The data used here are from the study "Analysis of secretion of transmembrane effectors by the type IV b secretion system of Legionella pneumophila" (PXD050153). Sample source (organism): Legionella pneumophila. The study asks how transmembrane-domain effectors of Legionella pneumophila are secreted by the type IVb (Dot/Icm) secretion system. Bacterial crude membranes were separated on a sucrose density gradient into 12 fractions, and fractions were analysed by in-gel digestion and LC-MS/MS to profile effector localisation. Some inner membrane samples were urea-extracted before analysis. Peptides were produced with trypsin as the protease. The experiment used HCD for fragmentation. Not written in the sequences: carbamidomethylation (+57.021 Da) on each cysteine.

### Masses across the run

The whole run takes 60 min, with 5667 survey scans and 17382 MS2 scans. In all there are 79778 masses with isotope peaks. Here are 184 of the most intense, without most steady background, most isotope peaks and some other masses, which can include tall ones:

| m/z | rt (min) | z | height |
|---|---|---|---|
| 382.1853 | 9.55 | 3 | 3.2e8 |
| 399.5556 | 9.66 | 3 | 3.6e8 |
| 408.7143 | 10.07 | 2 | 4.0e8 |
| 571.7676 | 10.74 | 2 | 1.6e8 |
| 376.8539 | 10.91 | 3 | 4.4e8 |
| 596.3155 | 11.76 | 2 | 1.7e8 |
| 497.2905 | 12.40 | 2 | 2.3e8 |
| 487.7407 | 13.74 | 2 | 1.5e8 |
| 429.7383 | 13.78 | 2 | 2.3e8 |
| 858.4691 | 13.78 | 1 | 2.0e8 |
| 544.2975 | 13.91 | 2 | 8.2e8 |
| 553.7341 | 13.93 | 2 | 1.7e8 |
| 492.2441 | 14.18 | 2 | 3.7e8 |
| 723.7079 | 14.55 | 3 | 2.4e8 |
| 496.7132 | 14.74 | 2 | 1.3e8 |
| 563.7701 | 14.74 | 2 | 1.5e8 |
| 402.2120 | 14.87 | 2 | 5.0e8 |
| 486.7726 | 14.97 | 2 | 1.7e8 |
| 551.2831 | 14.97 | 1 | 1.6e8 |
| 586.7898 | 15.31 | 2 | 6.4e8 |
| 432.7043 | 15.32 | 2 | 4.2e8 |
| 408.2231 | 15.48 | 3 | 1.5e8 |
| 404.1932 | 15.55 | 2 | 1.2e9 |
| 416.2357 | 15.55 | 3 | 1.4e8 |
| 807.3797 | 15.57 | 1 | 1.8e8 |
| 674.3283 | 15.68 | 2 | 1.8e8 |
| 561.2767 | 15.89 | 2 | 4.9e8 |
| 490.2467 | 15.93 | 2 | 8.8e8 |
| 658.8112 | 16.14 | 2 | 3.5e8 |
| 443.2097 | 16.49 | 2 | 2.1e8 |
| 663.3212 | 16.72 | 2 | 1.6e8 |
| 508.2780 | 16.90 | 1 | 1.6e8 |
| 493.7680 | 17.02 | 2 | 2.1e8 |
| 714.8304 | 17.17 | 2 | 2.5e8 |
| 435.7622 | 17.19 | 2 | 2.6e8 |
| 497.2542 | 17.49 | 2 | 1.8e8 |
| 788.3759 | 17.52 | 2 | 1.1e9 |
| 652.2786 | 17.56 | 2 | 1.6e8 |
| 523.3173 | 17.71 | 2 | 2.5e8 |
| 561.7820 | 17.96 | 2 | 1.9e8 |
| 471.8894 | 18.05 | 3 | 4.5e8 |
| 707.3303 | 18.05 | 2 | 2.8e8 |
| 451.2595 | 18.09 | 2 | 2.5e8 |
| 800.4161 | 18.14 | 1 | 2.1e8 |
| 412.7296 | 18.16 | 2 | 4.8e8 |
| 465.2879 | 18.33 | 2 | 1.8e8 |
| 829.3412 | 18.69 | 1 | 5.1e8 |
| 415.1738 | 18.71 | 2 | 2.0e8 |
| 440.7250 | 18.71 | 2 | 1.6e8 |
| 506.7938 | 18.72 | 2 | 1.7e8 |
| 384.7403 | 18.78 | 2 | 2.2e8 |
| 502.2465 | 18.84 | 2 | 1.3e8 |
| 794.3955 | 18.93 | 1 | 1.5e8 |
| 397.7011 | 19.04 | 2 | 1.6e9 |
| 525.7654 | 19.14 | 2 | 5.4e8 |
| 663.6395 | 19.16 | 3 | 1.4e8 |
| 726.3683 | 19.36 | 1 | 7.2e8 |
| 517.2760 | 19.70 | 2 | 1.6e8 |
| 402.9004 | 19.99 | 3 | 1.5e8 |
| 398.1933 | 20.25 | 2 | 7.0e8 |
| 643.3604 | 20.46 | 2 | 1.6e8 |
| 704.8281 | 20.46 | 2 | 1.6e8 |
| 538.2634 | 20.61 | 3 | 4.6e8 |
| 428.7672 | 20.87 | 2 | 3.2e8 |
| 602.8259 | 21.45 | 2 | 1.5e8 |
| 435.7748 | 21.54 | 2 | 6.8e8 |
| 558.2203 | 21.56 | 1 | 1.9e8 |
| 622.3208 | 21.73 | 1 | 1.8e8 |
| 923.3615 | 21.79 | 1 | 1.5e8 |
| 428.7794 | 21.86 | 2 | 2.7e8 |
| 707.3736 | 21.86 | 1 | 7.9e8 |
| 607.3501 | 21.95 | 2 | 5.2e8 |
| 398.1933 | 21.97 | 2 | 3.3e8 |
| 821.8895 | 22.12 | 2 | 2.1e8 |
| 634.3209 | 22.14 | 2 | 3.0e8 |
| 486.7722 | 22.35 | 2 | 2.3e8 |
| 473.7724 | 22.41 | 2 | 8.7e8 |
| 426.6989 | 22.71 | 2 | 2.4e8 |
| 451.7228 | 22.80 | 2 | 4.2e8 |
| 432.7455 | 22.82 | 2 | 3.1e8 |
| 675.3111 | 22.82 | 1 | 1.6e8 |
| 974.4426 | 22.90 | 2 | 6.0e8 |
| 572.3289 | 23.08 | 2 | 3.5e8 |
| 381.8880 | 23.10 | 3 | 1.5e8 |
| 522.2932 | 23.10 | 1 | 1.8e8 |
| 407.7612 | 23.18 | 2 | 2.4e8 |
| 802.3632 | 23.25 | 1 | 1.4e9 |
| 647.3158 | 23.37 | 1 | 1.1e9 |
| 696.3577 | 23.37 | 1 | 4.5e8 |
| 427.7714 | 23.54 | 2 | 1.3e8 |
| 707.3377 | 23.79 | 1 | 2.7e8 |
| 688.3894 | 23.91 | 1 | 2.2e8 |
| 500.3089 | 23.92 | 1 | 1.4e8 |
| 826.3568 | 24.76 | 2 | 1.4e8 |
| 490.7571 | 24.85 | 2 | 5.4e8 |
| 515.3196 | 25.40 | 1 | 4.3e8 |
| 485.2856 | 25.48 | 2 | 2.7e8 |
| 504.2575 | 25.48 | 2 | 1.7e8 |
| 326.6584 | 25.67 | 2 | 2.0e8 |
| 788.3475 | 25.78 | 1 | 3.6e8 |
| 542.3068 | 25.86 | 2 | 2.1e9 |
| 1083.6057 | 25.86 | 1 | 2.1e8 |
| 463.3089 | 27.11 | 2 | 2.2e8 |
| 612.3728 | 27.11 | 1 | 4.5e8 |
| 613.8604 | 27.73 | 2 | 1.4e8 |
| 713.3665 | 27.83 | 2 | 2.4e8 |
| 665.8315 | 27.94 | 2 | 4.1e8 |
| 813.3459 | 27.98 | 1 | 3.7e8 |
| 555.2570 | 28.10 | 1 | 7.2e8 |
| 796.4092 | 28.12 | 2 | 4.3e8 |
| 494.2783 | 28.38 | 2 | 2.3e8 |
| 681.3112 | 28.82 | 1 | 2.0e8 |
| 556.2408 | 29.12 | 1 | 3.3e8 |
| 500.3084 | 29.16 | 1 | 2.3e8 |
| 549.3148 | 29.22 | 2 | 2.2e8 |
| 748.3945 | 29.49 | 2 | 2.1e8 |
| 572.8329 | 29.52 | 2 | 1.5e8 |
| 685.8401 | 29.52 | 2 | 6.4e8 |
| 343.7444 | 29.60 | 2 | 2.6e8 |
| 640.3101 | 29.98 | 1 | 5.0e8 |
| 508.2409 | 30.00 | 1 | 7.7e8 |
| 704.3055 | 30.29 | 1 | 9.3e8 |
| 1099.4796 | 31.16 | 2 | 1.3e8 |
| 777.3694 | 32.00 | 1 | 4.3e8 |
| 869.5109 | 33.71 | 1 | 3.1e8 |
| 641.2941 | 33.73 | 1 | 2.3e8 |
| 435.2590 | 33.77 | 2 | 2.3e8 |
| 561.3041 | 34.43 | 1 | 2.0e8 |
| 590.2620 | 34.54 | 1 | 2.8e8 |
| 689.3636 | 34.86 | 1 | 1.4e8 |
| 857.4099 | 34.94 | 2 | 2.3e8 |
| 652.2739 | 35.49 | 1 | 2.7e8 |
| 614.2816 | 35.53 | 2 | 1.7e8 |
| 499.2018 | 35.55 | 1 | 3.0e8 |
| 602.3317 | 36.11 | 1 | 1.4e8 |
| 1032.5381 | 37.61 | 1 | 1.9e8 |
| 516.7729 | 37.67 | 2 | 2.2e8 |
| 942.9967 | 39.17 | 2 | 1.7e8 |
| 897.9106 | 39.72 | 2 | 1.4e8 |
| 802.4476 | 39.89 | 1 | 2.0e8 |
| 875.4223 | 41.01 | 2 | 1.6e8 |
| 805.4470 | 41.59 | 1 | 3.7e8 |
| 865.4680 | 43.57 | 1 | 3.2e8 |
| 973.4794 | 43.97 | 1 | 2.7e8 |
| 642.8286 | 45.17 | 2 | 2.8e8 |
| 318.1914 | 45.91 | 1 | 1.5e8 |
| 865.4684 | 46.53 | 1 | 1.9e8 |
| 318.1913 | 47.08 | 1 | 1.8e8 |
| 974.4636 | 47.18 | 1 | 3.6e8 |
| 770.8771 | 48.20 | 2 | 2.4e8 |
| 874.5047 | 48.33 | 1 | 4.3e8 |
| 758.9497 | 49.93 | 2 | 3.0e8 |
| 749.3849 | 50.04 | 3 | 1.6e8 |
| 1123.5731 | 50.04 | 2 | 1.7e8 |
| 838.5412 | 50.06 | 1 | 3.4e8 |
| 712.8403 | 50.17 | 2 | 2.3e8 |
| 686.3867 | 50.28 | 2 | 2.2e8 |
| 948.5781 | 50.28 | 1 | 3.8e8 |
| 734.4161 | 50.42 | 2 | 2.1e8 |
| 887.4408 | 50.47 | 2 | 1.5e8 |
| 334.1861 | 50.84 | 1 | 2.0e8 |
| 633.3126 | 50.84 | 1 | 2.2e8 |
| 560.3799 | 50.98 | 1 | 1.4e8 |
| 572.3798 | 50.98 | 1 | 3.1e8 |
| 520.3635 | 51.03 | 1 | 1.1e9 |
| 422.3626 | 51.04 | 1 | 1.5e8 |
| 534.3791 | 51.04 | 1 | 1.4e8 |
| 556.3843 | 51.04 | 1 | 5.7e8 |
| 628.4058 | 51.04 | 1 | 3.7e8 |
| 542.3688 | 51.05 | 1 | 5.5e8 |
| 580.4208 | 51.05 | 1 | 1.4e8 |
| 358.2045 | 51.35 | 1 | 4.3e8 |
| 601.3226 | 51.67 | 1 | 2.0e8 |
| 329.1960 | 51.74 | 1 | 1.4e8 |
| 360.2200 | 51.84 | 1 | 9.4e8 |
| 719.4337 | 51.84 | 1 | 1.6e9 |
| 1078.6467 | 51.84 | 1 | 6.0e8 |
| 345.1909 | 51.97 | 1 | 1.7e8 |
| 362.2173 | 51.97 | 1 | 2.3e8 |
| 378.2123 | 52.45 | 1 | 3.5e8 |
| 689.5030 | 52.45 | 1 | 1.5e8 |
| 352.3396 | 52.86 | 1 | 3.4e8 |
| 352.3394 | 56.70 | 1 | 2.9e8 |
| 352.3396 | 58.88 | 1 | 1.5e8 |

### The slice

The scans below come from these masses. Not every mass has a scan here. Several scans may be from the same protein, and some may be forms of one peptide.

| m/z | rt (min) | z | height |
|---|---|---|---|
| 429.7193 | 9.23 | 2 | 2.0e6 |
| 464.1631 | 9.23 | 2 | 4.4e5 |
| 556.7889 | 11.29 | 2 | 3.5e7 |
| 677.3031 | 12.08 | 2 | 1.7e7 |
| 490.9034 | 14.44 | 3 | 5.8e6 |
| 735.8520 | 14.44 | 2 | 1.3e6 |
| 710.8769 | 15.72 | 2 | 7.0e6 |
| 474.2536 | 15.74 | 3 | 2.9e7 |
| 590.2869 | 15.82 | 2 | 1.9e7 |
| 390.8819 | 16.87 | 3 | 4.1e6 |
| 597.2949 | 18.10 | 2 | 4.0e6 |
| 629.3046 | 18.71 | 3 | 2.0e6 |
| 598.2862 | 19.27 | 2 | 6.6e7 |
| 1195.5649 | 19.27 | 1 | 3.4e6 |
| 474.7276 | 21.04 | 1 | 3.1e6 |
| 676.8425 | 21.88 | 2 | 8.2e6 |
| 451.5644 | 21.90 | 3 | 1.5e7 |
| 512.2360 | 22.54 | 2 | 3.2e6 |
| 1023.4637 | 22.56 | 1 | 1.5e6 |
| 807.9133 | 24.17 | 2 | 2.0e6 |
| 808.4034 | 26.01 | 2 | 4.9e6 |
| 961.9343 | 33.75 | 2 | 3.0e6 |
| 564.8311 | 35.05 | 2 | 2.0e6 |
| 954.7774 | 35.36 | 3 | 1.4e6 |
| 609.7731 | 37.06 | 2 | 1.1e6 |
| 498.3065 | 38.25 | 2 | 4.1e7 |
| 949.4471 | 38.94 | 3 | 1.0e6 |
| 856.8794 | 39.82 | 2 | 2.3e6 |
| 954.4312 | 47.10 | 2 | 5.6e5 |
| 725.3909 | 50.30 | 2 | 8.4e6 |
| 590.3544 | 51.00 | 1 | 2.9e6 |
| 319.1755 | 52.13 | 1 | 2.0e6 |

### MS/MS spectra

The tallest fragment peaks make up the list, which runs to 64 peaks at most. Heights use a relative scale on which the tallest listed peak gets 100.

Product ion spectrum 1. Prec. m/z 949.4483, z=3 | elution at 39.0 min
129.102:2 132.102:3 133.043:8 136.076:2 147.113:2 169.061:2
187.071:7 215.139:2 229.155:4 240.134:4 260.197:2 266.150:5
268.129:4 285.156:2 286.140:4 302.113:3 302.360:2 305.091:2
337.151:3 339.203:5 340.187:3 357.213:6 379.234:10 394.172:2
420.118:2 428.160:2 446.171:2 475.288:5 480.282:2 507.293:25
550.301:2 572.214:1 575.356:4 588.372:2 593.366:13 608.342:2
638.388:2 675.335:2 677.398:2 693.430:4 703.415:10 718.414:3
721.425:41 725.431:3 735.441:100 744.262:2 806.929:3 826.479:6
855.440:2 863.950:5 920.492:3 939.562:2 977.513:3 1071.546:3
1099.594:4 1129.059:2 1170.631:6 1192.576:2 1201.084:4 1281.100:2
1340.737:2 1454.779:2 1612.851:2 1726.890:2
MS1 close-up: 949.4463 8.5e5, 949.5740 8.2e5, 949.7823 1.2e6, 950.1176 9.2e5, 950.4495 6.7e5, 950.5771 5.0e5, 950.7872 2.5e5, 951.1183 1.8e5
Putative peptide: EGVCGSDGMNINGTNGLACITHISQLK
Probability: 50%
Alternatives: EGVCGSDGMNINGTNGLACITHLSQLK [50%]
Mass alone cannot separate the I and L versions.
Ion assignments under the best match: 133.043 imm C(cam), 187.071 b_2, 1170.631 y_10, 826.479 y_7, 475.288 y_4, 863.950 y_16^2, 1099.594 y_9, 1201.084 y_23^2, 286.140 b_3, 268.129 b_3-H2O, 977.513 y_18^2, 725.431 y_6, 1071.546 y_20^2, 806.929 y_15^2, 920.492 y_17^2, 285.156 ING internal, 588.372 y_5, 420.118 CGSD internal, 129.102 y_1-H2O, 147.113 y_1, 939.562 y_8, 428.160 b_4-H2O, 1192.576 y_23-NH3^2, 260.197 y_2, 1340.737 y_12, 169.061 b_2-H2O, 1129.059 y_21^2, 855.440 y_16-NH3^2, 305.091 CGS internal, 744.262 b_8-H2O, 550.301 y_9^2, 1612.851 y_15, 1454.779 y_13, 446.171 b_4, 1726.890 y_16, 1281.100 y_24^2, 572.214 b_6-H2O

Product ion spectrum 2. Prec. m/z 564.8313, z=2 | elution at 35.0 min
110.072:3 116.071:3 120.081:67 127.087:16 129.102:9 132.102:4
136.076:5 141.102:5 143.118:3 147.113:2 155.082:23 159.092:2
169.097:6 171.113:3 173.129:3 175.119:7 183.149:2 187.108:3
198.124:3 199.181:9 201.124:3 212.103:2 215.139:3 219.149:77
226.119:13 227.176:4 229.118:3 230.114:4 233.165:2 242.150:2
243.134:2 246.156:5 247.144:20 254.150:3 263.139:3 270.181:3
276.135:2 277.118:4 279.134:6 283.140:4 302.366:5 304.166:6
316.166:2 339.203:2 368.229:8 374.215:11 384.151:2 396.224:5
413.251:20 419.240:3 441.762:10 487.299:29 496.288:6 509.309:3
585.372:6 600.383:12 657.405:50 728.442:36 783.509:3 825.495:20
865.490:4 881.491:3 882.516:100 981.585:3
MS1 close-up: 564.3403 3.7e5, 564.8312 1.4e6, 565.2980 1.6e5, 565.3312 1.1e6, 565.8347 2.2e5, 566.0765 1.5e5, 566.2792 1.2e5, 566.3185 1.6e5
Putative peptide: FVGPAGLLQAR
Probability: 99%
Alternatives: none
Ion assignments: 882.516 y_9, 219.149 a_2, 120.081 imm F, 657.405 y_6, 728.442 y_7, 487.299 y_4, 155.082 GP internal, 413.251 y_8^2, 825.495 y_8, 247.144 b_2, 127.087 GP-CO internal, 226.119 GPA internal, 600.383 y_5, 374.215 y_3, 441.762 y_9^2, 199.181 LL-CO internal, 175.119 y_1, 304.166 b_3, 169.097 PA internal, 246.156 y_2, 141.102 PA-CO internal, 283.140 GPAG internal, 227.176 LL internal, 865.490 b_9-H2O, 981.585 y_10, 171.113 GL internal, 143.118 GL-CO internal, 254.150 VGP internal, 339.203 PAGL internal, 242.150 LQ internal

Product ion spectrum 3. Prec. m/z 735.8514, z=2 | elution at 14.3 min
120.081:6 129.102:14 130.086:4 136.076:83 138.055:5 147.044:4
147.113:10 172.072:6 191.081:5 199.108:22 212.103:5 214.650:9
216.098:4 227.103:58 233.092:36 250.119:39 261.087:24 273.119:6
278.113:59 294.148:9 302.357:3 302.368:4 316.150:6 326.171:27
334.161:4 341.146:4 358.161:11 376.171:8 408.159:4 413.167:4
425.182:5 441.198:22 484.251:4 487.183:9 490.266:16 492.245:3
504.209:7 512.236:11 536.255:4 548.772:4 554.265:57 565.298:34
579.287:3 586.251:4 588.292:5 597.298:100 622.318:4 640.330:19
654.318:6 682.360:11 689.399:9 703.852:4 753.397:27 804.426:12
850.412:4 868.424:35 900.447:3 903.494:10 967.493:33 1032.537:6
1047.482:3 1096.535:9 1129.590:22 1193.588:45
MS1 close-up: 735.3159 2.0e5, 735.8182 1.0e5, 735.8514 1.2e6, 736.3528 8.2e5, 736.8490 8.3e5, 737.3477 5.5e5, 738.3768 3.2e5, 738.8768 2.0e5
Putative peptide: YNPEVDAKPYM(+15.99)K
Probability: 99%
Alternatives: none
Ion assignments: 597.298 y_10^2, 136.076 imm Y, 278.113 b_2, 227.103 PE internal, 554.265 y_4, 1193.588 y_10, 250.119 a_2, 868.424 y_7, 565.298 y_10-CH4SO^2, 967.493 y_8, 753.397 y_6, 326.171 PEV internal, 261.087 b_2-NH3, 1129.590 y_10-CH4SO, 199.108 PE-CO internal, 441.198 PEVD internal, 640.330 PEVDAK internal, 490.266 y_4-CH4SO, 129.102 y_1-H2O, 804.426 y_7-CH4SO, 682.360 y_5, 512.236 PEVDA internal, 903.494 y_8-CH4SO, 147.113 y_1, 487.183 b_4-NH3, 294.148 y_2, 1096.535 y_9, 689.399 y_6-CH4SO, 504.209 b_4, 1032.537 y_9-CH4SO, 654.318 y_11^2, 212.103 NP internal, 588.292 y_10-H2O^2, 408.159 PYM(+15.99) internal, 622.318 y_11-CH4SO^2, 536.255 y_4-H2O, 484.251 y_8^2, 548.772 y_9^2, 341.146 NPE internal, 850.412 y_7-H2O, 130.086 y_1-NH3, 703.852 precursor-CH4SO^2, 586.251 b_5-NH3

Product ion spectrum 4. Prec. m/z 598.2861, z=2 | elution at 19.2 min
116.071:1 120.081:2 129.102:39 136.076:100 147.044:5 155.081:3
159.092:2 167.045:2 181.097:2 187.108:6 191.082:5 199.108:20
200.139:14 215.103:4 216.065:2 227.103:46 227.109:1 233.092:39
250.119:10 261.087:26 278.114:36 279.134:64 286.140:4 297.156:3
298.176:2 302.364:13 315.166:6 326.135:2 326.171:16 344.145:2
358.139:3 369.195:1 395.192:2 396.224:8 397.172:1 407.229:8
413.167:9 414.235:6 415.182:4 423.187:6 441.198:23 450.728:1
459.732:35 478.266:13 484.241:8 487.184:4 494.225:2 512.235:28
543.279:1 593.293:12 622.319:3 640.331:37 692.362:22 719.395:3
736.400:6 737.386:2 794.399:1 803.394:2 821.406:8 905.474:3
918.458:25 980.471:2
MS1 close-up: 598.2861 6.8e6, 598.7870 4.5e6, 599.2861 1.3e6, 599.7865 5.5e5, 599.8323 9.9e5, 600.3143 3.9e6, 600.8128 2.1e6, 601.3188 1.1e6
Against scan 3, this peptide measures about 275.13 Da lighter. The peaks in common include that scan's b_2. Shifted by that mass: that scan's y_4 to 279.134 (y_2 here), y_5 to 407.229 (y_3 here), y_6 to 478.266 (y_4 here), y_7 to 593.293 (y_5 here), y_8 to 692.362 (y_6 here).
Putative peptide: YNPEVDAKPY
Probability: 99%
Alternatives: none
Ion assignments: 136.076 imm Y, 279.134 y_2, 227.103 PE internal, 640.331 PEVDAK internal, 278.114 b_2, 459.732 y_8^2, 512.235 PEVDA internal, 261.087 b_2-NH3, 918.458 y_8, 441.198 PEVD internal, 692.362 y_6, 199.108 PE-CO internal, 326.171 PEV internal, 200.139 AK internal, 478.266 y_4, 593.293 y_5, 250.119 a_2, 407.229 y_3, 821.406 y_7, 414.235 VDAK internal, 315.166 DAK internal, 187.108 VD-CO internal, 215.103 VD internal, 487.184 b_4-NH3, 286.140 VDA internal, 415.182 EVDA internal, 358.139 b_3-NH3, 344.145 EVD internal, 326.135 EVD-H2O internal, 803.394 y_7-H2O, 450.728 y_8-H2O^2

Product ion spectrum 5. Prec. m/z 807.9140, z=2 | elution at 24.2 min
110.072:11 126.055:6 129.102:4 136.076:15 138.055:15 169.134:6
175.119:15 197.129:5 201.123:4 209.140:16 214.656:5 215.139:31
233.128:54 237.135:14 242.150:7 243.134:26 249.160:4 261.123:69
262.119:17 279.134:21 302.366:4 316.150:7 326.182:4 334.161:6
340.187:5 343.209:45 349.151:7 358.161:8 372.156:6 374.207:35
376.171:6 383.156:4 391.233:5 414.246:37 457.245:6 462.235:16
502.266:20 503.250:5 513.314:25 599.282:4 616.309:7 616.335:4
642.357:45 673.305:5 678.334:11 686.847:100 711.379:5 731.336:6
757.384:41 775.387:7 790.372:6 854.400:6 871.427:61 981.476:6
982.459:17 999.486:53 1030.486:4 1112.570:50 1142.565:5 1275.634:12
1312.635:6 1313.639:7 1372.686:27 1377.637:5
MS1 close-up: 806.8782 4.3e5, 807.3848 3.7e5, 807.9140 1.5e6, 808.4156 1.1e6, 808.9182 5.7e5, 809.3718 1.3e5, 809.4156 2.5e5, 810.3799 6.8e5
Putative peptide: IEPYLQNDEVAPAR
Probability: 99%
Alternatives: none
Ion assignments: 686.847 y_12^2, 261.123 PY internal, 871.427 y_8, 233.128 PY-CO internal, 999.486 y_9, 1112.570 y_10, 642.357 y_6, 343.209 y_3, 757.384 y_7, 414.246 y_4, 374.207 PYL internal, 215.139 a_2, 1372.686 y_12, 243.134 b_2, 513.314 y_5, 502.266 PYLQ internal, 982.459 y_9-NH3, 136.076 imm Y, 175.119 y_1, 1275.634 y_11, 678.334 y_12-NH3^2, 242.150 LQ internal, 616.309 PYLQN internal, 731.336 PYLQND internal, 854.400 y_8-NH3, 981.476 y_9-H2O, 503.250 b_4, 340.187 b_3, 616.335 b_5, 326.182 y_3-NH3

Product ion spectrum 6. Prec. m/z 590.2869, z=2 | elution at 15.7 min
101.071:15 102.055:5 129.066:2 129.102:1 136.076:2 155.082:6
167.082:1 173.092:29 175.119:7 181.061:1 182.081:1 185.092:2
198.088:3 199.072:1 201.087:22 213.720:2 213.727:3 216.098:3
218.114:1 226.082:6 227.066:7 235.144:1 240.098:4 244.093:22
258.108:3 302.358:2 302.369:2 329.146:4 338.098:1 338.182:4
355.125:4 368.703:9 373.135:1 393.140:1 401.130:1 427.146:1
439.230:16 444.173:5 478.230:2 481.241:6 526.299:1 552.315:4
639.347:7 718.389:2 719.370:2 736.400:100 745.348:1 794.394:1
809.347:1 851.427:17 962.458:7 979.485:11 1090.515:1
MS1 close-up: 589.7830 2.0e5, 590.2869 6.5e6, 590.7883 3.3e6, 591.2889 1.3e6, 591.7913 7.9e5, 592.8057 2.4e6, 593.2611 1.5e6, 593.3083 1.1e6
Putative peptide: AEQDPSITYR
Probability: 99%
Alternatives: none
Ion assignments: 736.400 y_6, 173.092 a_2, 244.093 QD internal, 201.087 b_2, 851.427 y_7, 439.230 y_3, 101.071 imm Q, 979.485 y_8, 368.703 y_6^2, 639.347 y_5, 175.119 y_1, 962.458 y_8-NH3, 481.241 y_8-H2O^2, 102.055 imm E, 444.173 b_4, 240.098 EQ-H2O internal, 552.315 y_4, 329.146 b_3, 355.125 EQD-H2O internal, 338.182 y_2, 216.098 QD-CO internal, 258.108 EQ internal, 136.076 imm Y, 718.389 y_6-H2O, 719.370 y_6-NH3, 185.092 PS internal, 373.135 EQD internal, 1090.515 y_9-H2O, 427.146 b_4-NH3, 167.082 PS-H2O internal

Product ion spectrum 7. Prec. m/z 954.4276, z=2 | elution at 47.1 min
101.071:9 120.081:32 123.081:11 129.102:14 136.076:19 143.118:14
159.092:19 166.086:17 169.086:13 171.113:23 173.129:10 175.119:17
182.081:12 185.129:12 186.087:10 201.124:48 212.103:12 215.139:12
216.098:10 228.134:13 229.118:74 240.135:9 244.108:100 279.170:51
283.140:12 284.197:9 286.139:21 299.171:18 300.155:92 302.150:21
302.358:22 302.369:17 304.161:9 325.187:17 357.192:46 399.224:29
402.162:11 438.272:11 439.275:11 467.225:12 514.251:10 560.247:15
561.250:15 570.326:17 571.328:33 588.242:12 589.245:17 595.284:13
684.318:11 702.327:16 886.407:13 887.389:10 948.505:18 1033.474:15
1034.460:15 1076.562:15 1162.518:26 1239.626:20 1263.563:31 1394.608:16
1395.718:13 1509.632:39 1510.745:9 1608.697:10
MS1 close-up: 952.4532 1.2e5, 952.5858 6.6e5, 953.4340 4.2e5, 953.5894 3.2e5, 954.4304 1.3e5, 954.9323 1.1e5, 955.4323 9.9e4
Putative peptide: DLAVDMTQ(+0.98)FYQQYER
Probability: 65%
Alternatives: DLAVDMTQFYQ(+0.98)QYER [35%]
These differ only in where the modification sits.
Ion assignments under the best match: 300.155 b_3, 229.118 b_2, 201.124 a_2, 1509.632 y_11, 120.081 imm F, 1263.563 y_9, 399.224 b_4, 1162.518 y_8, 286.139 AVD internal, 136.076 imm Y, 175.119 y_1, 1394.608 y_10, 1033.474 y_7, 595.284 y_4, 886.407 y_6, 467.225 y_3, 514.251 b_5, 1608.697 y_12, 101.071 imm Q, 284.197 LAV internal, 304.161 y_2

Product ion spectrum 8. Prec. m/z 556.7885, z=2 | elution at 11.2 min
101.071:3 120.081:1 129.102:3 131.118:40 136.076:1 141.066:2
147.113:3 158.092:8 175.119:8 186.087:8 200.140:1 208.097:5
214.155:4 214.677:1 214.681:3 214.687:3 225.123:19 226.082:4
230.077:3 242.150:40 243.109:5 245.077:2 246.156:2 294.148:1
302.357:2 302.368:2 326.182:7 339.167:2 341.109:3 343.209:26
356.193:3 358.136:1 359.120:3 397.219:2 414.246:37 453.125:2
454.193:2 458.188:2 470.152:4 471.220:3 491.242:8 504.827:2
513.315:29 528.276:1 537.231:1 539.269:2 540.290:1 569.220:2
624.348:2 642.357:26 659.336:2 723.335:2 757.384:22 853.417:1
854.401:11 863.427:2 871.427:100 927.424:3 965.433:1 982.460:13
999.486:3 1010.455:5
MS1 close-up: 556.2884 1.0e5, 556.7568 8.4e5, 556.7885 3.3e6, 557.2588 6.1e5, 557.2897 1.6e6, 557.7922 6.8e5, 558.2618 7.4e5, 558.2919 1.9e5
Compared with scan 5, the neutral mass is about 502.25 Da lighter. Recurring here: scan 5's y_1, y_3, y_4, y_5, y_6, y_7, y_8 and y_9.
Putative peptide: LQNDEVAPAR
Probability: 99%
Alternatives: none
Ion assignments: 871.427 y_8, 242.150 b_2, 414.246 y_4, 513.315 y_5, 343.209 y_3, 642.357 y_6, 757.384 y_7, 225.123 b_2-NH3, 982.460 y_9-NH3, 854.401 y_8-NH3, 491.242 y_9-H2O^2, 175.119 y_1, 158.092 y_1-NH3, 326.182 y_3-NH3, 243.109 QN internal, 214.155 a_2, 359.120 NDE internal, 999.486 y_9, 341.109 NDE-H2O internal, 356.193 b_3, 230.077 ND internal, 471.220 b_4, 101.071 imm Q, 246.156 y_2, 624.348 y_6-H2O, 458.188 NDEV internal, 245.077 DE internal, 397.219 y_4-NH3, 339.167 b_3-NH3, 454.193 b_4-NH3, 853.417 y_8-H2O, 358.136 QND internal

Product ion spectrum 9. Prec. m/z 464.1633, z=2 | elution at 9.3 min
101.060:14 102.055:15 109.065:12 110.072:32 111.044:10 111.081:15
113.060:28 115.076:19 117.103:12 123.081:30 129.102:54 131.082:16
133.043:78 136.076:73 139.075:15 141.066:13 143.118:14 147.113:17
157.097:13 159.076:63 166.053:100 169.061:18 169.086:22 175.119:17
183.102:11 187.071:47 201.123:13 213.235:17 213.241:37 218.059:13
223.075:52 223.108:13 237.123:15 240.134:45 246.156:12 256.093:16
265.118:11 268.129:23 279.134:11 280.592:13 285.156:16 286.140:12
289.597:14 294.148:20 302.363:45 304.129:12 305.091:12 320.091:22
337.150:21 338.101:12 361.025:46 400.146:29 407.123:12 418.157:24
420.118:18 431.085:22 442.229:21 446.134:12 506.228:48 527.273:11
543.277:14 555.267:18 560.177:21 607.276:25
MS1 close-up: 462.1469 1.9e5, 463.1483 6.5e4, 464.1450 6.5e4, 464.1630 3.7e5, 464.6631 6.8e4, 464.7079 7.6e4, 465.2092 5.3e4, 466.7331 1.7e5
Putative peptide: EGVCGSDGM(+15.99)
Probability: 99%
Alternatives: none
Ion assignments: 166.053 y_1, 133.043 imm C(cam), 159.076 a_2, 223.075 y_2, 187.071 b_2, 418.157 y_5-CH4SO, 268.129 b_3-H2O, 320.091 y_3-H2O, 169.061 b_2-H2O, 420.118 CGSD internal, 102.055 a_1, 286.140 b_3, 305.091 CGS internal, 338.101 y_3, 407.123 y_4-H2O

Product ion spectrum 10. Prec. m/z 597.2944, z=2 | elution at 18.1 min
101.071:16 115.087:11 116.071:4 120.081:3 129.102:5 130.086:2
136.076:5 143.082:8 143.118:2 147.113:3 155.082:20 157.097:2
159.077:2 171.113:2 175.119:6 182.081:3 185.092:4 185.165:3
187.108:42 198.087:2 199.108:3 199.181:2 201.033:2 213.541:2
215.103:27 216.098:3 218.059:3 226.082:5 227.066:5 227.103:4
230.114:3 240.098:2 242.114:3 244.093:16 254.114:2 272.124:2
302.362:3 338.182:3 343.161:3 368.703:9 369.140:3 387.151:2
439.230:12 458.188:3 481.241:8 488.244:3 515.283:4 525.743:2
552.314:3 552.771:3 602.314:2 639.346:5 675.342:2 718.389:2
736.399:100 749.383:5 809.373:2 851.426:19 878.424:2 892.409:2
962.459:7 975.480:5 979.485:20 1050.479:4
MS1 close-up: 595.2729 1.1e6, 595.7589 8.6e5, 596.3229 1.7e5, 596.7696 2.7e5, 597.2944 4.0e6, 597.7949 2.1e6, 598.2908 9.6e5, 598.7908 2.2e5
Against scan 6, this peptide measures about 14.02 Da heavier. Shared peaks include scan 6's y_2, y_3, y_4, y_5, y_6, y_6^2, y_7 and y_8. Moved by the same mass: scan 6's b_2 to 215.103, b_3 to 343.161, b_4 to 458.188.
Putative peptide: AE(+14.02)QDPSITYR
Probability: 90%
Alternatives: none
Ion assignments: 736.399 y_6, 187.108 a_2, 215.103 b_2, 979.485 y_8, 851.426 y_7, 101.071 imm Q, 244.093 QD internal, 439.230 y_3, 368.703 y_6^2, 481.241 y_8-H2O^2, 962.459 y_8-NH3, 175.119 y_1, 136.076 imm Y, 639.346 y_5, 185.092 PS internal, 338.182 y_2, 552.314 y_4, 369.140 E(+14.02)QD-H2O internal, 343.161 b_3, 216.098 QD-CO internal, 458.188 b_4, 552.771 y_9-H2O^2, 254.114 E(+14.02)Q-H2O internal, 718.389 y_6-H2O, 272.124 E(+14.02)Q internal, 157.097 PS-CO internal, 387.151 E(+14.02)QD internal

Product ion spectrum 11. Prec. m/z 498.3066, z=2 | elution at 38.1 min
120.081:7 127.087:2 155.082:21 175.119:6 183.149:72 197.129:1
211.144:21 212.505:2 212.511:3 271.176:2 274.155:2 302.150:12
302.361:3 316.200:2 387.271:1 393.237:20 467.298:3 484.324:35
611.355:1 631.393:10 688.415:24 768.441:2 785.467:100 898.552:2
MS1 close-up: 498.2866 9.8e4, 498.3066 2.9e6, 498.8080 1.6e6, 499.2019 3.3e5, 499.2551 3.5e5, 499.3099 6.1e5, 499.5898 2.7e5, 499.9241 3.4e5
Putative peptide: PLPGFPVIR
Probability: 99%
Alternatives: none
Ion assignments: 785.467 y_7, 183.149 a_2, 484.324 y_4, 688.415 y_6, 211.144 b_2, 155.082 PG internal, 393.237 y_7^2, 302.150 PGF internal, 631.393 y_5, 120.081 imm F, 175.119 y_1, 467.298 y_4-NH3, 768.441 y_7-NH3, 127.087 PG-CO internal, 898.552 y_8, 316.200 y_5^2, 271.176 y_2-NH3, 197.129 PV internal, 611.355 PGFPVI internal, 387.271 y_3

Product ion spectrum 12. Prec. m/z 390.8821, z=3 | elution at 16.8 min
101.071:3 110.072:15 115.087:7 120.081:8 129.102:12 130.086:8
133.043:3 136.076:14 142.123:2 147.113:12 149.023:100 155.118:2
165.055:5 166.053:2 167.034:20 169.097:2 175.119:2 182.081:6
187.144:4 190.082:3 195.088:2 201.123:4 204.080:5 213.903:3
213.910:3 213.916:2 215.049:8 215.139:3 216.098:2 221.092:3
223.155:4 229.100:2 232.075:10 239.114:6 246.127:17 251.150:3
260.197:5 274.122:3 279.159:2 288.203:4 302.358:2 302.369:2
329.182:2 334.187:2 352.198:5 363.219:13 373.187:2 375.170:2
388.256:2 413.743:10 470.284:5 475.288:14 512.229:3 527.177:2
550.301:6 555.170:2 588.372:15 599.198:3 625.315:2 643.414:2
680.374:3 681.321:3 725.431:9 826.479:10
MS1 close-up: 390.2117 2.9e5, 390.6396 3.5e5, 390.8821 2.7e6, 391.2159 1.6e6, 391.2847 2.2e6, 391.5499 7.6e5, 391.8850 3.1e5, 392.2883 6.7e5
Putative peptide: ACITHISQLK
Probability: 50%
Alternatives: ACITHLSQLK [50%]
Mass alone cannot separate the I and L versions.
Ion assignments under the best match: 588.372 y_5, 110.072 imm H, 475.288 y_4, 363.219 y_6^2, 147.113 y_1, 129.102 y_1-H2O, 413.743 y_7^2, 232.075 b_2, 826.479 y_7, 725.431 y_6, 130.086 y_1-NH3, 550.301 y_9^2, 352.198 ITH internal, 204.080 a_2, 260.197 y_2, 470.284 y_8^2, 101.071 imm Q, 133.043 imm C(cam), 512.229 CITH internal, 388.256 y_3, 329.182 ISQ internal, 334.187 ITH-H2O internal, 375.170 CIT internal

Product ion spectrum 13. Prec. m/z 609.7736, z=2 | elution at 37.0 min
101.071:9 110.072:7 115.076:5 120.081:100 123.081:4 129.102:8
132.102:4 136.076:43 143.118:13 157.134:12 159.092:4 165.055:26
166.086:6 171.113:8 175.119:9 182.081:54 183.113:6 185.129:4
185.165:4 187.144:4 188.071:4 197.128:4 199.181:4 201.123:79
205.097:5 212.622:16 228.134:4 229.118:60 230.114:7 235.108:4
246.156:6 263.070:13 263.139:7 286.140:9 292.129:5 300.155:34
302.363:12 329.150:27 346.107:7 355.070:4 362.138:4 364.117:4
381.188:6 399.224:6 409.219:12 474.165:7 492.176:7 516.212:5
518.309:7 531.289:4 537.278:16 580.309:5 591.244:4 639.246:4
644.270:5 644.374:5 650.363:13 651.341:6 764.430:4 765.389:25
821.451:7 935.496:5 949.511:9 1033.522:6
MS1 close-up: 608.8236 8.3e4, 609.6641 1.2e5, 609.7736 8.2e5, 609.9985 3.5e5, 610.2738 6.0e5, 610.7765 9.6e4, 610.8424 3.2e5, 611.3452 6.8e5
Putative peptide: DLAVDM(+15.99)TQFY
Probability: 99%
Alternatives: none
Ion assignments: 120.081 imm F, 201.123 a_2, 229.118 b_2, 182.081 y_1, 136.076 imm Y, 300.155 b_3, 329.150 y_2, 143.118 AV-CO internal, 263.070 DM(+15.99) internal, 157.134 LA-CO internal, 101.071 imm Q, 286.140 AVD internal, 171.113 AV internal, 346.107 DM(+15.99)T-H2O internal, 230.114 TQ internal, 492.176 DM(+15.99)TQ internal, 399.224 b_4, 362.138 VDM(+15.99) internal, 185.129 LA internal, 364.117 DM(+15.99)T internal

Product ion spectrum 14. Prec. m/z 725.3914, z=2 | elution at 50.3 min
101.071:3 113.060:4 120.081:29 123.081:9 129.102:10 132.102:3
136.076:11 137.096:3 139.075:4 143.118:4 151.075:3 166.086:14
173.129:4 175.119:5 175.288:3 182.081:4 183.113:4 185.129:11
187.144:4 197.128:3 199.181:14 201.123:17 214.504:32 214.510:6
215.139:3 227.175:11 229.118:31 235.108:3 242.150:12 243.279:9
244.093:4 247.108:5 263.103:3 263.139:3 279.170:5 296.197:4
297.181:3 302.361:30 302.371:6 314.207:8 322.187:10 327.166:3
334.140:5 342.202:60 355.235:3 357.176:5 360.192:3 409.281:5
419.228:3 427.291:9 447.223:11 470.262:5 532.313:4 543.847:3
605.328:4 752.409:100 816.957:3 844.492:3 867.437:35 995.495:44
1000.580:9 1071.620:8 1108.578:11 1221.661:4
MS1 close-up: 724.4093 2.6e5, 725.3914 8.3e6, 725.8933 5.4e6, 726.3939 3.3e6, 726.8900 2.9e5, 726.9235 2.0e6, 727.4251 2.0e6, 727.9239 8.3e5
Putative peptide: LDLLQDPFSVFR
Probability: 99%
Alternatives: none
Ion assignments: 752.409 y_6, 342.202 b_3, 995.495 y_8, 867.437 y_7, 229.118 b_2, 120.081 imm F, 201.123 a_2, 199.181 LL-CO internal, 242.150 LQ internal, 227.175 LL internal, 1108.578 y_9, 322.187 y_2, 314.207 a_3, 357.176 LQD internal, 175.119 y_1, 470.262 DLLQ internal, 244.093 QD internal, 1221.661 y_10, 355.235 LLQ internal, 235.108 FS internal, 101.071 imm Q

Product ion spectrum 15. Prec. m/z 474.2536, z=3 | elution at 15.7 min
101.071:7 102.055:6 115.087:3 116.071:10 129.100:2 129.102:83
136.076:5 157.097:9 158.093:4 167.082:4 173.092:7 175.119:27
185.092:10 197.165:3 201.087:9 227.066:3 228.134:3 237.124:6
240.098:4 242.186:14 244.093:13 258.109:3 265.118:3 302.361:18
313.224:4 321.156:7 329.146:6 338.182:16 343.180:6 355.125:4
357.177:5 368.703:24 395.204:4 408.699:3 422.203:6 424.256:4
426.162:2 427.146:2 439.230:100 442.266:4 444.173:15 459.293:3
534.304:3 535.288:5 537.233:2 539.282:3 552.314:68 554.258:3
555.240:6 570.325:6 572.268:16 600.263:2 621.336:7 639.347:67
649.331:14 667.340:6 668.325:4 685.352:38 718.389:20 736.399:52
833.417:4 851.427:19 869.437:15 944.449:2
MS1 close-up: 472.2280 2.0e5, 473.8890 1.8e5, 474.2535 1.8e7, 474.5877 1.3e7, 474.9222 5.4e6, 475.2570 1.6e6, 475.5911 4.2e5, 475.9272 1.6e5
Compared with scan 6, this peptide measures about 241.18 Da heavier. Shared peaks include that scan's y_1, y_2, y_3, y_4, y_5, y_6, y_6^2 and y_7. Moved by the same mass: that scan's b_2 to 442.266 (b_4 here), b_3 to 570.325 (b_5 here), b_4 to 685.352 (b_6 here).
Putative peptide: LKAEQDPSITYR
Probability: 95%
Alternatives: KLAEQDPSITYR [5%]
These differ by one swap of neighbours.
Ion assignments under the best match: 439.230 y_3, 552.314 y_4, 639.347 y_5, 736.399 y_6, 685.352 b_6, 175.119 y_1, 368.703 y_6^2, 718.389 y_6-H2O, 851.427 y_7, 338.182 y_2, 444.173 AEQD internal, 869.437 b_8, 242.186 b_2, 244.093 QD internal, 185.092 PS internal, 157.097 PS-CO internal, 201.087 AE internal, 321.156 y_2-NH3, 101.071 imm Q, 621.336 y_5-H2O, 173.092 AE-CO internal, 237.124 TY-CO internal, 667.340 b_6-H2O, 102.055 imm E, 329.146 AEQ internal, 422.203 y_3-NH3, 570.325 b_5, 343.180 b_6^2, 136.076 imm Y, 535.288 y_4-NH3, 668.325 b_6-NH3, 158.093 y_1-NH3, 833.417 y_7-H2O, 167.082 PS-H2O internal, 424.256 b_4-H2O, 240.098 EQ-H2O internal, 313.224 b_3, 442.266 b_4, 534.304 y_4-H2O, 265.118 TY internal, 258.109 EQ internal

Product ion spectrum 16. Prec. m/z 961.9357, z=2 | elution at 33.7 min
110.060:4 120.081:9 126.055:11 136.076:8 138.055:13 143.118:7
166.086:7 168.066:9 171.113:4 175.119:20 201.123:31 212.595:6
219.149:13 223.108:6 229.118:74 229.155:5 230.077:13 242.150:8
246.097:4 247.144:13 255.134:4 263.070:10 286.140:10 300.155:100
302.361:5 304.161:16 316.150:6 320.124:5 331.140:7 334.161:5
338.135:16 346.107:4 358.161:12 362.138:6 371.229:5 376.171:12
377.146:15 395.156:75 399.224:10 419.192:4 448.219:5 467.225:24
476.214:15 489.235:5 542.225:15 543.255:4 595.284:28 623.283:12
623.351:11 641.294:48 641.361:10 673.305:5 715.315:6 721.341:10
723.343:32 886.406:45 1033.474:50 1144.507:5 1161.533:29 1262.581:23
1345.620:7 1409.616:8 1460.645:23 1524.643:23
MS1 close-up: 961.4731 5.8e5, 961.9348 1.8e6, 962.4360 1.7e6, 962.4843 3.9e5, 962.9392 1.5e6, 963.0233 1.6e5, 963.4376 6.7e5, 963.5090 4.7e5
Against scan 13, this peptide measures about 704.32 Da heavier. Recurring here: scan 13's b_2, b_3 and b_4. Shifted by that mass: scan 13's y_1 to 886.406 (y_6 here), y_2 to 1033.474 (y_7 here).
Putative peptide: DLAVDM(+15.99)TQFYQQYER
Probability: 99%
Alternatives: none
Ion assignments: 300.155 b_3, 229.118 b_2, 1033.474 y_7, 886.406 y_6, 723.343 y_5, 201.123 a_2, 1161.533 y_8, 595.284 y_4, 467.225 y_3, 1262.581 y_9, 1524.643 y_11, 1460.645 y_11-CH4SO, 175.119 y_1, 304.161 y_2, 623.283 y_9-NH3^2, 263.070 DM(+15.99) internal, 399.224 b_4, 286.140 AVD internal, 120.081 imm F, 1409.616 y_10, 136.076 imm Y, 143.118 AV-CO internal, 1345.620 y_10-CH4SO, 362.138 VDM(+15.99) internal, 1144.507 y_8-NH3, 371.229 a_4, 171.113 AV internal

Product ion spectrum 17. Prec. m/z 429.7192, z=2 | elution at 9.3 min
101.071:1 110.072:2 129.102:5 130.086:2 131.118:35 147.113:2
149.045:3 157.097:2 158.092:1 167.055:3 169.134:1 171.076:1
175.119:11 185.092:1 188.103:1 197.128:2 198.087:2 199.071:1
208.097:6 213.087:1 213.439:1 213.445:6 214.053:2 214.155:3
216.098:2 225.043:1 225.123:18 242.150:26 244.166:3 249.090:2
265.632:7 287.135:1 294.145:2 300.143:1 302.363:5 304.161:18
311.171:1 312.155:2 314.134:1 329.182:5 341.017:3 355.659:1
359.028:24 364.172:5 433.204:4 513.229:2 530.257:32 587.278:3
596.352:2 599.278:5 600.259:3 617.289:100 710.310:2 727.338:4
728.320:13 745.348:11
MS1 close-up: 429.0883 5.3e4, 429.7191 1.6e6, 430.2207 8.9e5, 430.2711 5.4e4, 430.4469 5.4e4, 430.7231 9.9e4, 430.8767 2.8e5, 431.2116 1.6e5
Putative peptide: LQSPEER
Probability: 99%
Alternatives: none
Ion assignments: 617.289 y_5, 530.257 y_4, 242.150 b_2, 304.161 y_2, 225.123 b_2-NH3, 728.320 y_6-NH3, 175.119 y_1, 745.348 y_6, 265.632 y_4^2, 329.182 b_3, 599.278 y_5-H2O, 364.172 y_6-H2O^2, 433.204 y_3, 727.338 y_6-H2O, 600.259 y_5-NH3, 214.155 a_2, 216.098 QS internal, 157.097 SP-CO internal, 513.229 y_4-NH3, 198.087 QS-H2O internal, 312.155 b_3-NH3, 300.143 y_5-H2O^2, 185.092 SP internal, 314.134 SPE internal, 101.071 imm Q, 311.171 b_3-H2O, 188.103 QS-CO internal, 158.092 y_1-NH3, 287.135 y_2-NH3

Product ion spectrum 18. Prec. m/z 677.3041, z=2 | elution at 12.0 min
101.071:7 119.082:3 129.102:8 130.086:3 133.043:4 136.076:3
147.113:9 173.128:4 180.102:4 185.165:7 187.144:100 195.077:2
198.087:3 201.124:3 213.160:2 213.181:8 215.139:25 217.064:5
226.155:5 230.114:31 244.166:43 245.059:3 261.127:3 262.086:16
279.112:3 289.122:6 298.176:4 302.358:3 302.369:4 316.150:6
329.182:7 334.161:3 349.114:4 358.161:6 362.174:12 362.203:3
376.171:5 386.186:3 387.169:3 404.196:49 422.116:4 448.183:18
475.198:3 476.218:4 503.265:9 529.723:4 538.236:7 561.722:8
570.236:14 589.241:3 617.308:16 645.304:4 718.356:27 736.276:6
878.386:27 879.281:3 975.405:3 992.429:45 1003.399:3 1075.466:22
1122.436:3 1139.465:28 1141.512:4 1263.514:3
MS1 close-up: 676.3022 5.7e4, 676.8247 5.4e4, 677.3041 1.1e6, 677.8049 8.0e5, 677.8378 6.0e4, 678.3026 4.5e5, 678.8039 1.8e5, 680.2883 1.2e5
Putative peptide: TIM(+15.99)NCTNVCPK
Probability: 99%
Alternatives: none
Ion assignments: 187.144 a_2, 404.196 y_3, 992.429 y_8, 244.166 y_2, 1139.465 y_9, 878.386 y_7, 718.356 y_6, 215.139 b_2, 1075.466 y_9-CH4SO, 262.086 M(+15.99)N internal, 617.308 y_5, 570.236 y_9^2, 362.174 b_3, 147.113 y_1, 503.265 y_4, 561.722 y_9-NH3^2, 129.102 y_1-H2O, 538.236 y_9-CH4SO^2, 226.155 y_2-H2O, 422.116 M(+15.99)NC internal, 645.304 precursor-CH4SO^2, 133.043 imm C(cam), 298.176 b_3-CH4SO, 476.218 b_4, 975.405 y_8-NH3, 1122.436 y_9-NH3, 386.186 y_3-H2O, 387.169 y_3-NH3, 475.198 CTNV internal, 261.127 IM(+15.99) internal, 130.086 y_1-NH3

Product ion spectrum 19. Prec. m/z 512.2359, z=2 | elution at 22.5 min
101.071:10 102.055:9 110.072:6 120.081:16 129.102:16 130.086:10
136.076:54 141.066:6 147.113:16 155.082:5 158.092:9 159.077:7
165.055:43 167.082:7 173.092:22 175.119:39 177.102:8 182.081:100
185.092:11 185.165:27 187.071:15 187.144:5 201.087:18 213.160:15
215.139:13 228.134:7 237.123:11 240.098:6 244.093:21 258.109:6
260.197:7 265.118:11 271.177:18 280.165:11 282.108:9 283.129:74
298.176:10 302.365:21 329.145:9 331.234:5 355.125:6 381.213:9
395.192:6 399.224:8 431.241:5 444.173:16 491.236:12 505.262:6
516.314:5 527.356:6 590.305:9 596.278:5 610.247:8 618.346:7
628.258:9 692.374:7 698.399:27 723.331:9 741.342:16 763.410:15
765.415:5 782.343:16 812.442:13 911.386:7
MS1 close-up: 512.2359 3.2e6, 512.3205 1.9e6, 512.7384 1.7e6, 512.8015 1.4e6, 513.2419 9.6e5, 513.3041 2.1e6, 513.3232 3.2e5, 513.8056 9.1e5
Compared with scan 6, the neutral mass is about 156.10 Da lighter. Shared peaks include that scan's b_2, b_3 and b_4. Moved by the same mass: scan 6's y_2 to 182.081 (y_1 here), y_3 to 283.129 (y_2 here).
Putative peptide: AEQDPSITY
Probability: 99%
Alternatives: none
Ion assignments: 182.081 y_1, 283.129 y_2, 136.076 imm Y, 173.092 a_2, 201.087 b_2, 741.342 b_7, 444.173 b_4, 265.118 y_2-H2O, 280.165 PSI-H2O internal, 298.176 PSI internal, 101.071 imm Q, 628.258 b_6, 329.145 b_3, 723.331 b_7-H2O, 102.055 imm E, 610.247 b_6-H2O, 399.224 PSIT internal

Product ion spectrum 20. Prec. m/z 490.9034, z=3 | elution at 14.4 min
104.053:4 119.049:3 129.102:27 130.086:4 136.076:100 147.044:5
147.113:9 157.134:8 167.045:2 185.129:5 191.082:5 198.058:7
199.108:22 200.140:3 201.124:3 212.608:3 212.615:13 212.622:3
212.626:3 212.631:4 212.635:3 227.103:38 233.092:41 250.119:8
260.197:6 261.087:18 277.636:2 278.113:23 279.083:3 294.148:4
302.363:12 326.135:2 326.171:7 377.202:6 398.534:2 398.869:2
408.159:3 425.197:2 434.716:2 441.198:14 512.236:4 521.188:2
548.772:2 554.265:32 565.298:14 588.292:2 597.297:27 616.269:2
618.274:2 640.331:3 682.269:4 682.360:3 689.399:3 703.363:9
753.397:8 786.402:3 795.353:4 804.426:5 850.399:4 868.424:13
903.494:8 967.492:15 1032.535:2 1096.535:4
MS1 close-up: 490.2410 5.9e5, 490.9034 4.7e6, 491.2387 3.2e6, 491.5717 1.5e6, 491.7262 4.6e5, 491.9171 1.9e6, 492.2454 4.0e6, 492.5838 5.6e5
Same neutral mass as scan 3, in a different charge state and at about the same time. Recurring here: scan 3's y_4, y_5, y_6, y_7, y_8, y_9, y_9^2 and y_10^2.
Putative peptide: YNPEVDAKPYM(+15.99)K
Probability: 99%
Alternatives: none
Ion assignments: 136.076 imm Y, 227.103 PE internal, 554.265 y_4, 129.102 y_1-H2O, 597.297 y_10^2, 278.113 b_2, 199.108 PE-CO internal, 261.087 b_2-NH3, 967.492 y_8, 565.298 y_10-CH4SO^2, 441.198 PEVD internal, 868.424 y_7, 147.113 y_1, 903.494 y_8-CH4SO, 250.119 a_2, 753.397 y_6, 326.171 PEV internal, 377.202 y_6^2, 804.426 y_7-CH4SO, 512.236 PEVDA internal, 1096.535 y_9, 294.148 y_2, 130.086 y_1-NH3, 104.053 imm M, 200.140 AK internal, 682.360 y_5, 640.331 PEVDAK internal, 408.159 PYM(+15.99) internal, 689.399 y_6-CH4SO, 398.869 y_10^3 M+1, 1032.535 y_9-CH4SO, 548.772 y_9^2, 277.636 y_4^2, 434.716 y_7^2, 398.534 y_10^3, 588.292 y_10-H2O^2

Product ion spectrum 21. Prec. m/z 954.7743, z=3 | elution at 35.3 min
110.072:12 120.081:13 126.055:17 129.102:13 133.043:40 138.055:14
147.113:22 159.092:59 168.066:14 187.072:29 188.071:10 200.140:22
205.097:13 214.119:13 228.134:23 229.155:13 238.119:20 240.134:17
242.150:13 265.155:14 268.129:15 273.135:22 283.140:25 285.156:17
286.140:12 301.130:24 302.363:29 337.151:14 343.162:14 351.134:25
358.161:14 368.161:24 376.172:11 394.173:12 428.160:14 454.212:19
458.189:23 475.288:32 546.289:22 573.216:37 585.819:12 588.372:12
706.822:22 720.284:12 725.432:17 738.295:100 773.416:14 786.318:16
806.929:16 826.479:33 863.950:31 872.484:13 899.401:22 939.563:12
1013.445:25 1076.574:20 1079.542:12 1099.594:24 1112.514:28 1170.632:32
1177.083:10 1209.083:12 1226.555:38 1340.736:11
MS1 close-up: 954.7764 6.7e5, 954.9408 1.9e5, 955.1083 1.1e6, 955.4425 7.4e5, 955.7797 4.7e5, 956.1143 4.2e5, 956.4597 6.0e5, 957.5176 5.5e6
Putative peptide: EGVCGSDGM(+15.99)NINGTNGLACITHISQLK
Probability: 45%
Alternatives: EGVCGSDGM(+15.99)NINGTNGLACITHLSQLK [45%]
Mass alone cannot separate the I and L versions.
Ion assignments under the best match: 133.043 imm C(cam), 826.479 y_7, 1170.632 y_10, 475.288 y_4, 863.950 y_16^2, 187.072 b_2, 1099.594 y_9, 147.113 y_1, 285.156 ING internal, 725.432 y_6, 806.929 y_15^2, 268.129 b_3-H2O, 428.160 b_4-H2O, 242.150 GLA internal, 129.102 y_1-H2O, 286.140 b_3, 588.372 y_5, 110.072 imm H, 939.563 y_8, 585.819 y_10^2, 1079.542 y_20^2, 1209.083 y_23^2, 1340.736 y_12, 1177.083 y_23-CH4SO^2

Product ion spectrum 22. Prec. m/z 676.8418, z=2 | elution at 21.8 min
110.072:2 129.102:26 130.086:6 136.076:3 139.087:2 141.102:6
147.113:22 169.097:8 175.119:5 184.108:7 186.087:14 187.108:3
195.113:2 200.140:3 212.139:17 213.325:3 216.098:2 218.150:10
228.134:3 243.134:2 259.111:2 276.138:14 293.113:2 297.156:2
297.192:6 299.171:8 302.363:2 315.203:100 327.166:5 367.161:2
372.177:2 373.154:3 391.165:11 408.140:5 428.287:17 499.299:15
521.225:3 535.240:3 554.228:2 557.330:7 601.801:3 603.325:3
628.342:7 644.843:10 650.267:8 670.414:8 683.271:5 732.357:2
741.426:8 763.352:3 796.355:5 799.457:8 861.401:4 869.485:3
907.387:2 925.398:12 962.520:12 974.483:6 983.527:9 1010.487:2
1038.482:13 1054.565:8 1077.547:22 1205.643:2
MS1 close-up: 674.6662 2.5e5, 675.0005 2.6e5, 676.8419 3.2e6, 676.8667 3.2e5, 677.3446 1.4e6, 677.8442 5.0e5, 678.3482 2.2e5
Putative peptide: M(+15.99)KDYEIEIPAK
Probability: 99%
Alternatives: none
Ion assignments: 315.203 y_3, 129.102 y_1-H2O, 1077.547 y_9, 147.113 y_1, 212.139 b_2-CH4SO, 428.287 y_4, 276.138 b_2, 1038.482 b_8, 962.520 y_8, 925.398 b_7, 391.165 b_3, 218.150 y_2, 644.843 precursor-CH4SO^2, 670.414 y_6, 169.097 PA internal, 799.457 y_7, 557.330 y_5, 130.086 y_1-NH3, 974.483 b_8-CH4SO, 141.102 PA-CO internal, 297.192 y_3-H2O, 683.271 b_5, 408.140 DYE internal, 327.166 b_3-CH4SO, 796.355 b_6, 861.401 b_7-CH4SO, 603.325 y_10^2, 521.225 DYEI internal, 200.140 y_2-H2O, 373.154 b_3-H2O, 136.076 imm Y, 535.240 YEIE internal, 907.387 b_7-H2O, 1010.487 a_8, 259.111 b_2-NH3, 732.357 b_6-CH4SO, 243.134 EI internal, 293.113 YE internal, 372.177 EIE internal, 1205.643 y_10, 554.228 b_4

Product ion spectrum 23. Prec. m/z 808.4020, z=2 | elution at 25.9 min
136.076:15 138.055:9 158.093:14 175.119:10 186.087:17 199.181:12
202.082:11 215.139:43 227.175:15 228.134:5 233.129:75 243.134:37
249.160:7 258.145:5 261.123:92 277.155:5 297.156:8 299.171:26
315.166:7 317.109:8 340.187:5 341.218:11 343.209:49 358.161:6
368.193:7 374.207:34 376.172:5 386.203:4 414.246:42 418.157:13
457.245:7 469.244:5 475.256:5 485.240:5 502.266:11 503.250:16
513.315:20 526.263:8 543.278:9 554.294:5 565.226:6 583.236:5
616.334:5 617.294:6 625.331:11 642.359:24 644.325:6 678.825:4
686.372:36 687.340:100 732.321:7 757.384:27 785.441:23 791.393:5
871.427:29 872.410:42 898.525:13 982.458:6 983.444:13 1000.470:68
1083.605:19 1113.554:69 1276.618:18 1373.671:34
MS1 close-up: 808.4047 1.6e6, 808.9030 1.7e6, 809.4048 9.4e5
Compared with scan 5, this peptide measures about 0.98 Da heavier. Shared peaks include scan 5's b_4, b_5, y_1, y_3, y_4, y_5, y_6 and y_7. Moved by the same mass: that scan's y_8 to 872.410, y_9 to 1000.470, y_10 to 1113.554, y_11 to 1276.618, y_12 to 1373.671.
Putative peptide: IEPYLQN(+0.98)DEVAPAR
Probability: 75%
Alternatives: IEPYLQ(+0.98)NDEVAPAR [25%]
These differ only in where the modification sits.
Ion assignments under the best match: 687.340 y_12^2, 261.123 PY internal, 233.129 PY-CO internal, 1113.554 y_10, 1000.470 y_9, 343.209 y_3, 215.139 a_2, 414.246 y_4, 872.410 y_8, 243.134 b_2, 374.207 PYL internal, 1373.671 y_12, 757.384 y_7, 642.359 y_6, 513.315 y_5, 1276.618 y_11, 503.250 b_4, 136.076 imm Y, 158.093 y_1-NH3, 983.444 y_9-NH3, 502.266 PYLQ internal, 625.331 y_6-NH3, 175.119 y_1, 732.321 PYLQN(+0.98)D internal, 249.160 YL-CO internal, 982.458 y_9-H2O, 617.294 PYLQN(+0.98) internal, 340.187 b_3, 485.240 b_4-H2O, 475.256 a_4, 616.334 b_5, 277.155 YL internal, 678.825 y_12-NH3^2

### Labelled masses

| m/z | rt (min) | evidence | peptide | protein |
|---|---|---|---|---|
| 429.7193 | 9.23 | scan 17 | LQSPEER | Succinate dehydrogenase iron-sulfur subunit (A0AAN5PJA6) |
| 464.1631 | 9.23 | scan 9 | EGVCGSDGM(+15.99) | Succinate dehydrogenase iron-sulfur subunit (A0AAN5PJA6) |
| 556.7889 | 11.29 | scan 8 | LQNDEVAPAR | Succinate dehydrogenase iron-sulfur subunit (A0AAN5PJA6) |
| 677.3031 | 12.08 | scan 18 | TIM(+15.99)NCTNVCPK | Succinate dehydrogenase iron-sulfur subunit (A0AAN5PJA6) |
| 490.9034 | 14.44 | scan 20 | YNPEVDAKPYM(+15.99)K | Succinate dehydrogenase iron-sulfur subunit (A0AAN5PJA6) |
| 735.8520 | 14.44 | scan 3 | YNPEVDAKPYM(+15.99)K | Succinate dehydrogenase iron-sulfur subunit (A0AAN5PJA6) |
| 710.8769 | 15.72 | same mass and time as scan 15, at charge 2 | LKAEQDPSITYR | Succinate dehydrogenase iron-sulfur subunit (A0AAN5PJA6) |
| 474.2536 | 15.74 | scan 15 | LKAEQDPSITYR | Succinate dehydrogenase iron-sulfur subunit (A0AAN5PJA6) |
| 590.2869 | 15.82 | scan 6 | AEQDPSITYR | Succinate dehydrogenase iron-sulfur subunit (A0AAN5PJA6) |
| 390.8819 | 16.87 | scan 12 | ACITHISQLK (I or L uncertain) | Succinate dehydrogenase iron-sulfur subunit (A0AAN5PJA6) |
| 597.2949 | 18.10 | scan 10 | AE(+14.02)QDPSITYR | Succinate dehydrogenase iron-sulfur subunit (A0AAN5PJA6) |
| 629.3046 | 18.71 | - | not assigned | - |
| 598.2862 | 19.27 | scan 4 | YNPEVDAKPY | Succinate dehydrogenase iron-sulfur subunit (A0AAN5PJA6) |
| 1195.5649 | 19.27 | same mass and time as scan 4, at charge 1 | YNPEVDAKPY | Succinate dehydrogenase iron-sulfur subunit (A0AAN5PJA6) |
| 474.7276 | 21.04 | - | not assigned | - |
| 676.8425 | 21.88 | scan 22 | M(+15.99)KDYEIEIPAK | Succinate dehydrogenase iron-sulfur subunit (A0AAN5PJA6) |
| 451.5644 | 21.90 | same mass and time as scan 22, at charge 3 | M(+15.99)KDYEIEIPAK | Succinate dehydrogenase iron-sulfur subunit (A0AAN5PJA6) |
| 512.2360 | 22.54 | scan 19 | AEQDPSITY | Succinate dehydrogenase iron-sulfur subunit (A0AAN5PJA6) |
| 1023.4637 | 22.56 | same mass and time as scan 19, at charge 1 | AEQDPSITY | Succinate dehydrogenase iron-sulfur subunit (A0AAN5PJA6) |
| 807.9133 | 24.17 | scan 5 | IEPYLQNDEVAPAR | Succinate dehydrogenase iron-sulfur subunit (A0AAN5PJA6) |
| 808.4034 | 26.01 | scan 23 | IEPYLQN(+0.98)DEVAPAR (site uncertain) | Succinate dehydrogenase iron-sulfur subunit (A0AAN5PJA6) |
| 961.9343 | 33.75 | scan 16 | DLAVDM(+15.99)TQFYQQYER | Succinate dehydrogenase iron-sulfur subunit (A0AAN5PJA6) |
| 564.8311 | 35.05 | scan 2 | FVGPAGLLQAR | Succinate dehydrogenase iron-sulfur subunit (A0AAN5PJA6) |
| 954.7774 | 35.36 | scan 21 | EGVCGSDGM(+15.99)NINGTNGLACITHISQLK (I or L uncertain) | Succinate dehydrogenase iron-sulfur subunit (A0AAN5PJA6) |
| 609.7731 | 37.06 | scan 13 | DLAVDM(+15.99)TQFY | Succinate dehydrogenase iron-sulfur subunit (A0AAN5PJA6) |
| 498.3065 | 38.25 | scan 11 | PLPGFPVIR | Succinate dehydrogenase iron-sulfur subunit (A0AAN5PJA6) |
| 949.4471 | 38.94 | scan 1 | EGVCGSDGMNINGTNGLACITHISQLK (I or L uncertain) | Succinate dehydrogenase iron-sulfur subunit (A0AAN5PJA6) |
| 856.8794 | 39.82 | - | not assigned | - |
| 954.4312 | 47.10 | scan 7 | DLAVDMTQ(+0.98)FYQQYER (site uncertain) | Succinate dehydrogenase iron-sulfur subunit (A0AAN5PJA6) |
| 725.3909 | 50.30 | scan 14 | LDLLQDPFSVFR | Succinate dehydrogenase iron-sulfur subunit (A0AAN5PJA6) |
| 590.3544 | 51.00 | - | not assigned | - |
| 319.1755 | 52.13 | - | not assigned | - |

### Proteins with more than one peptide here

- Scans 1, 2, 3, 4, 5, 6, 7, 8, 9, 10, 11, 12, 13, 14, 15, 16, 17, 18, 19, 20, 21, 22 and 23: 18 peptides of Succinate dehydrogenase iron-sulfur subunit (JBJ86_08280, A0AAN5PJA6). These scans cover residues 14-34, 46-57, 62-88, 96-133, 136-142, 171-181, 196-207 and 210-220 of its 240 residues.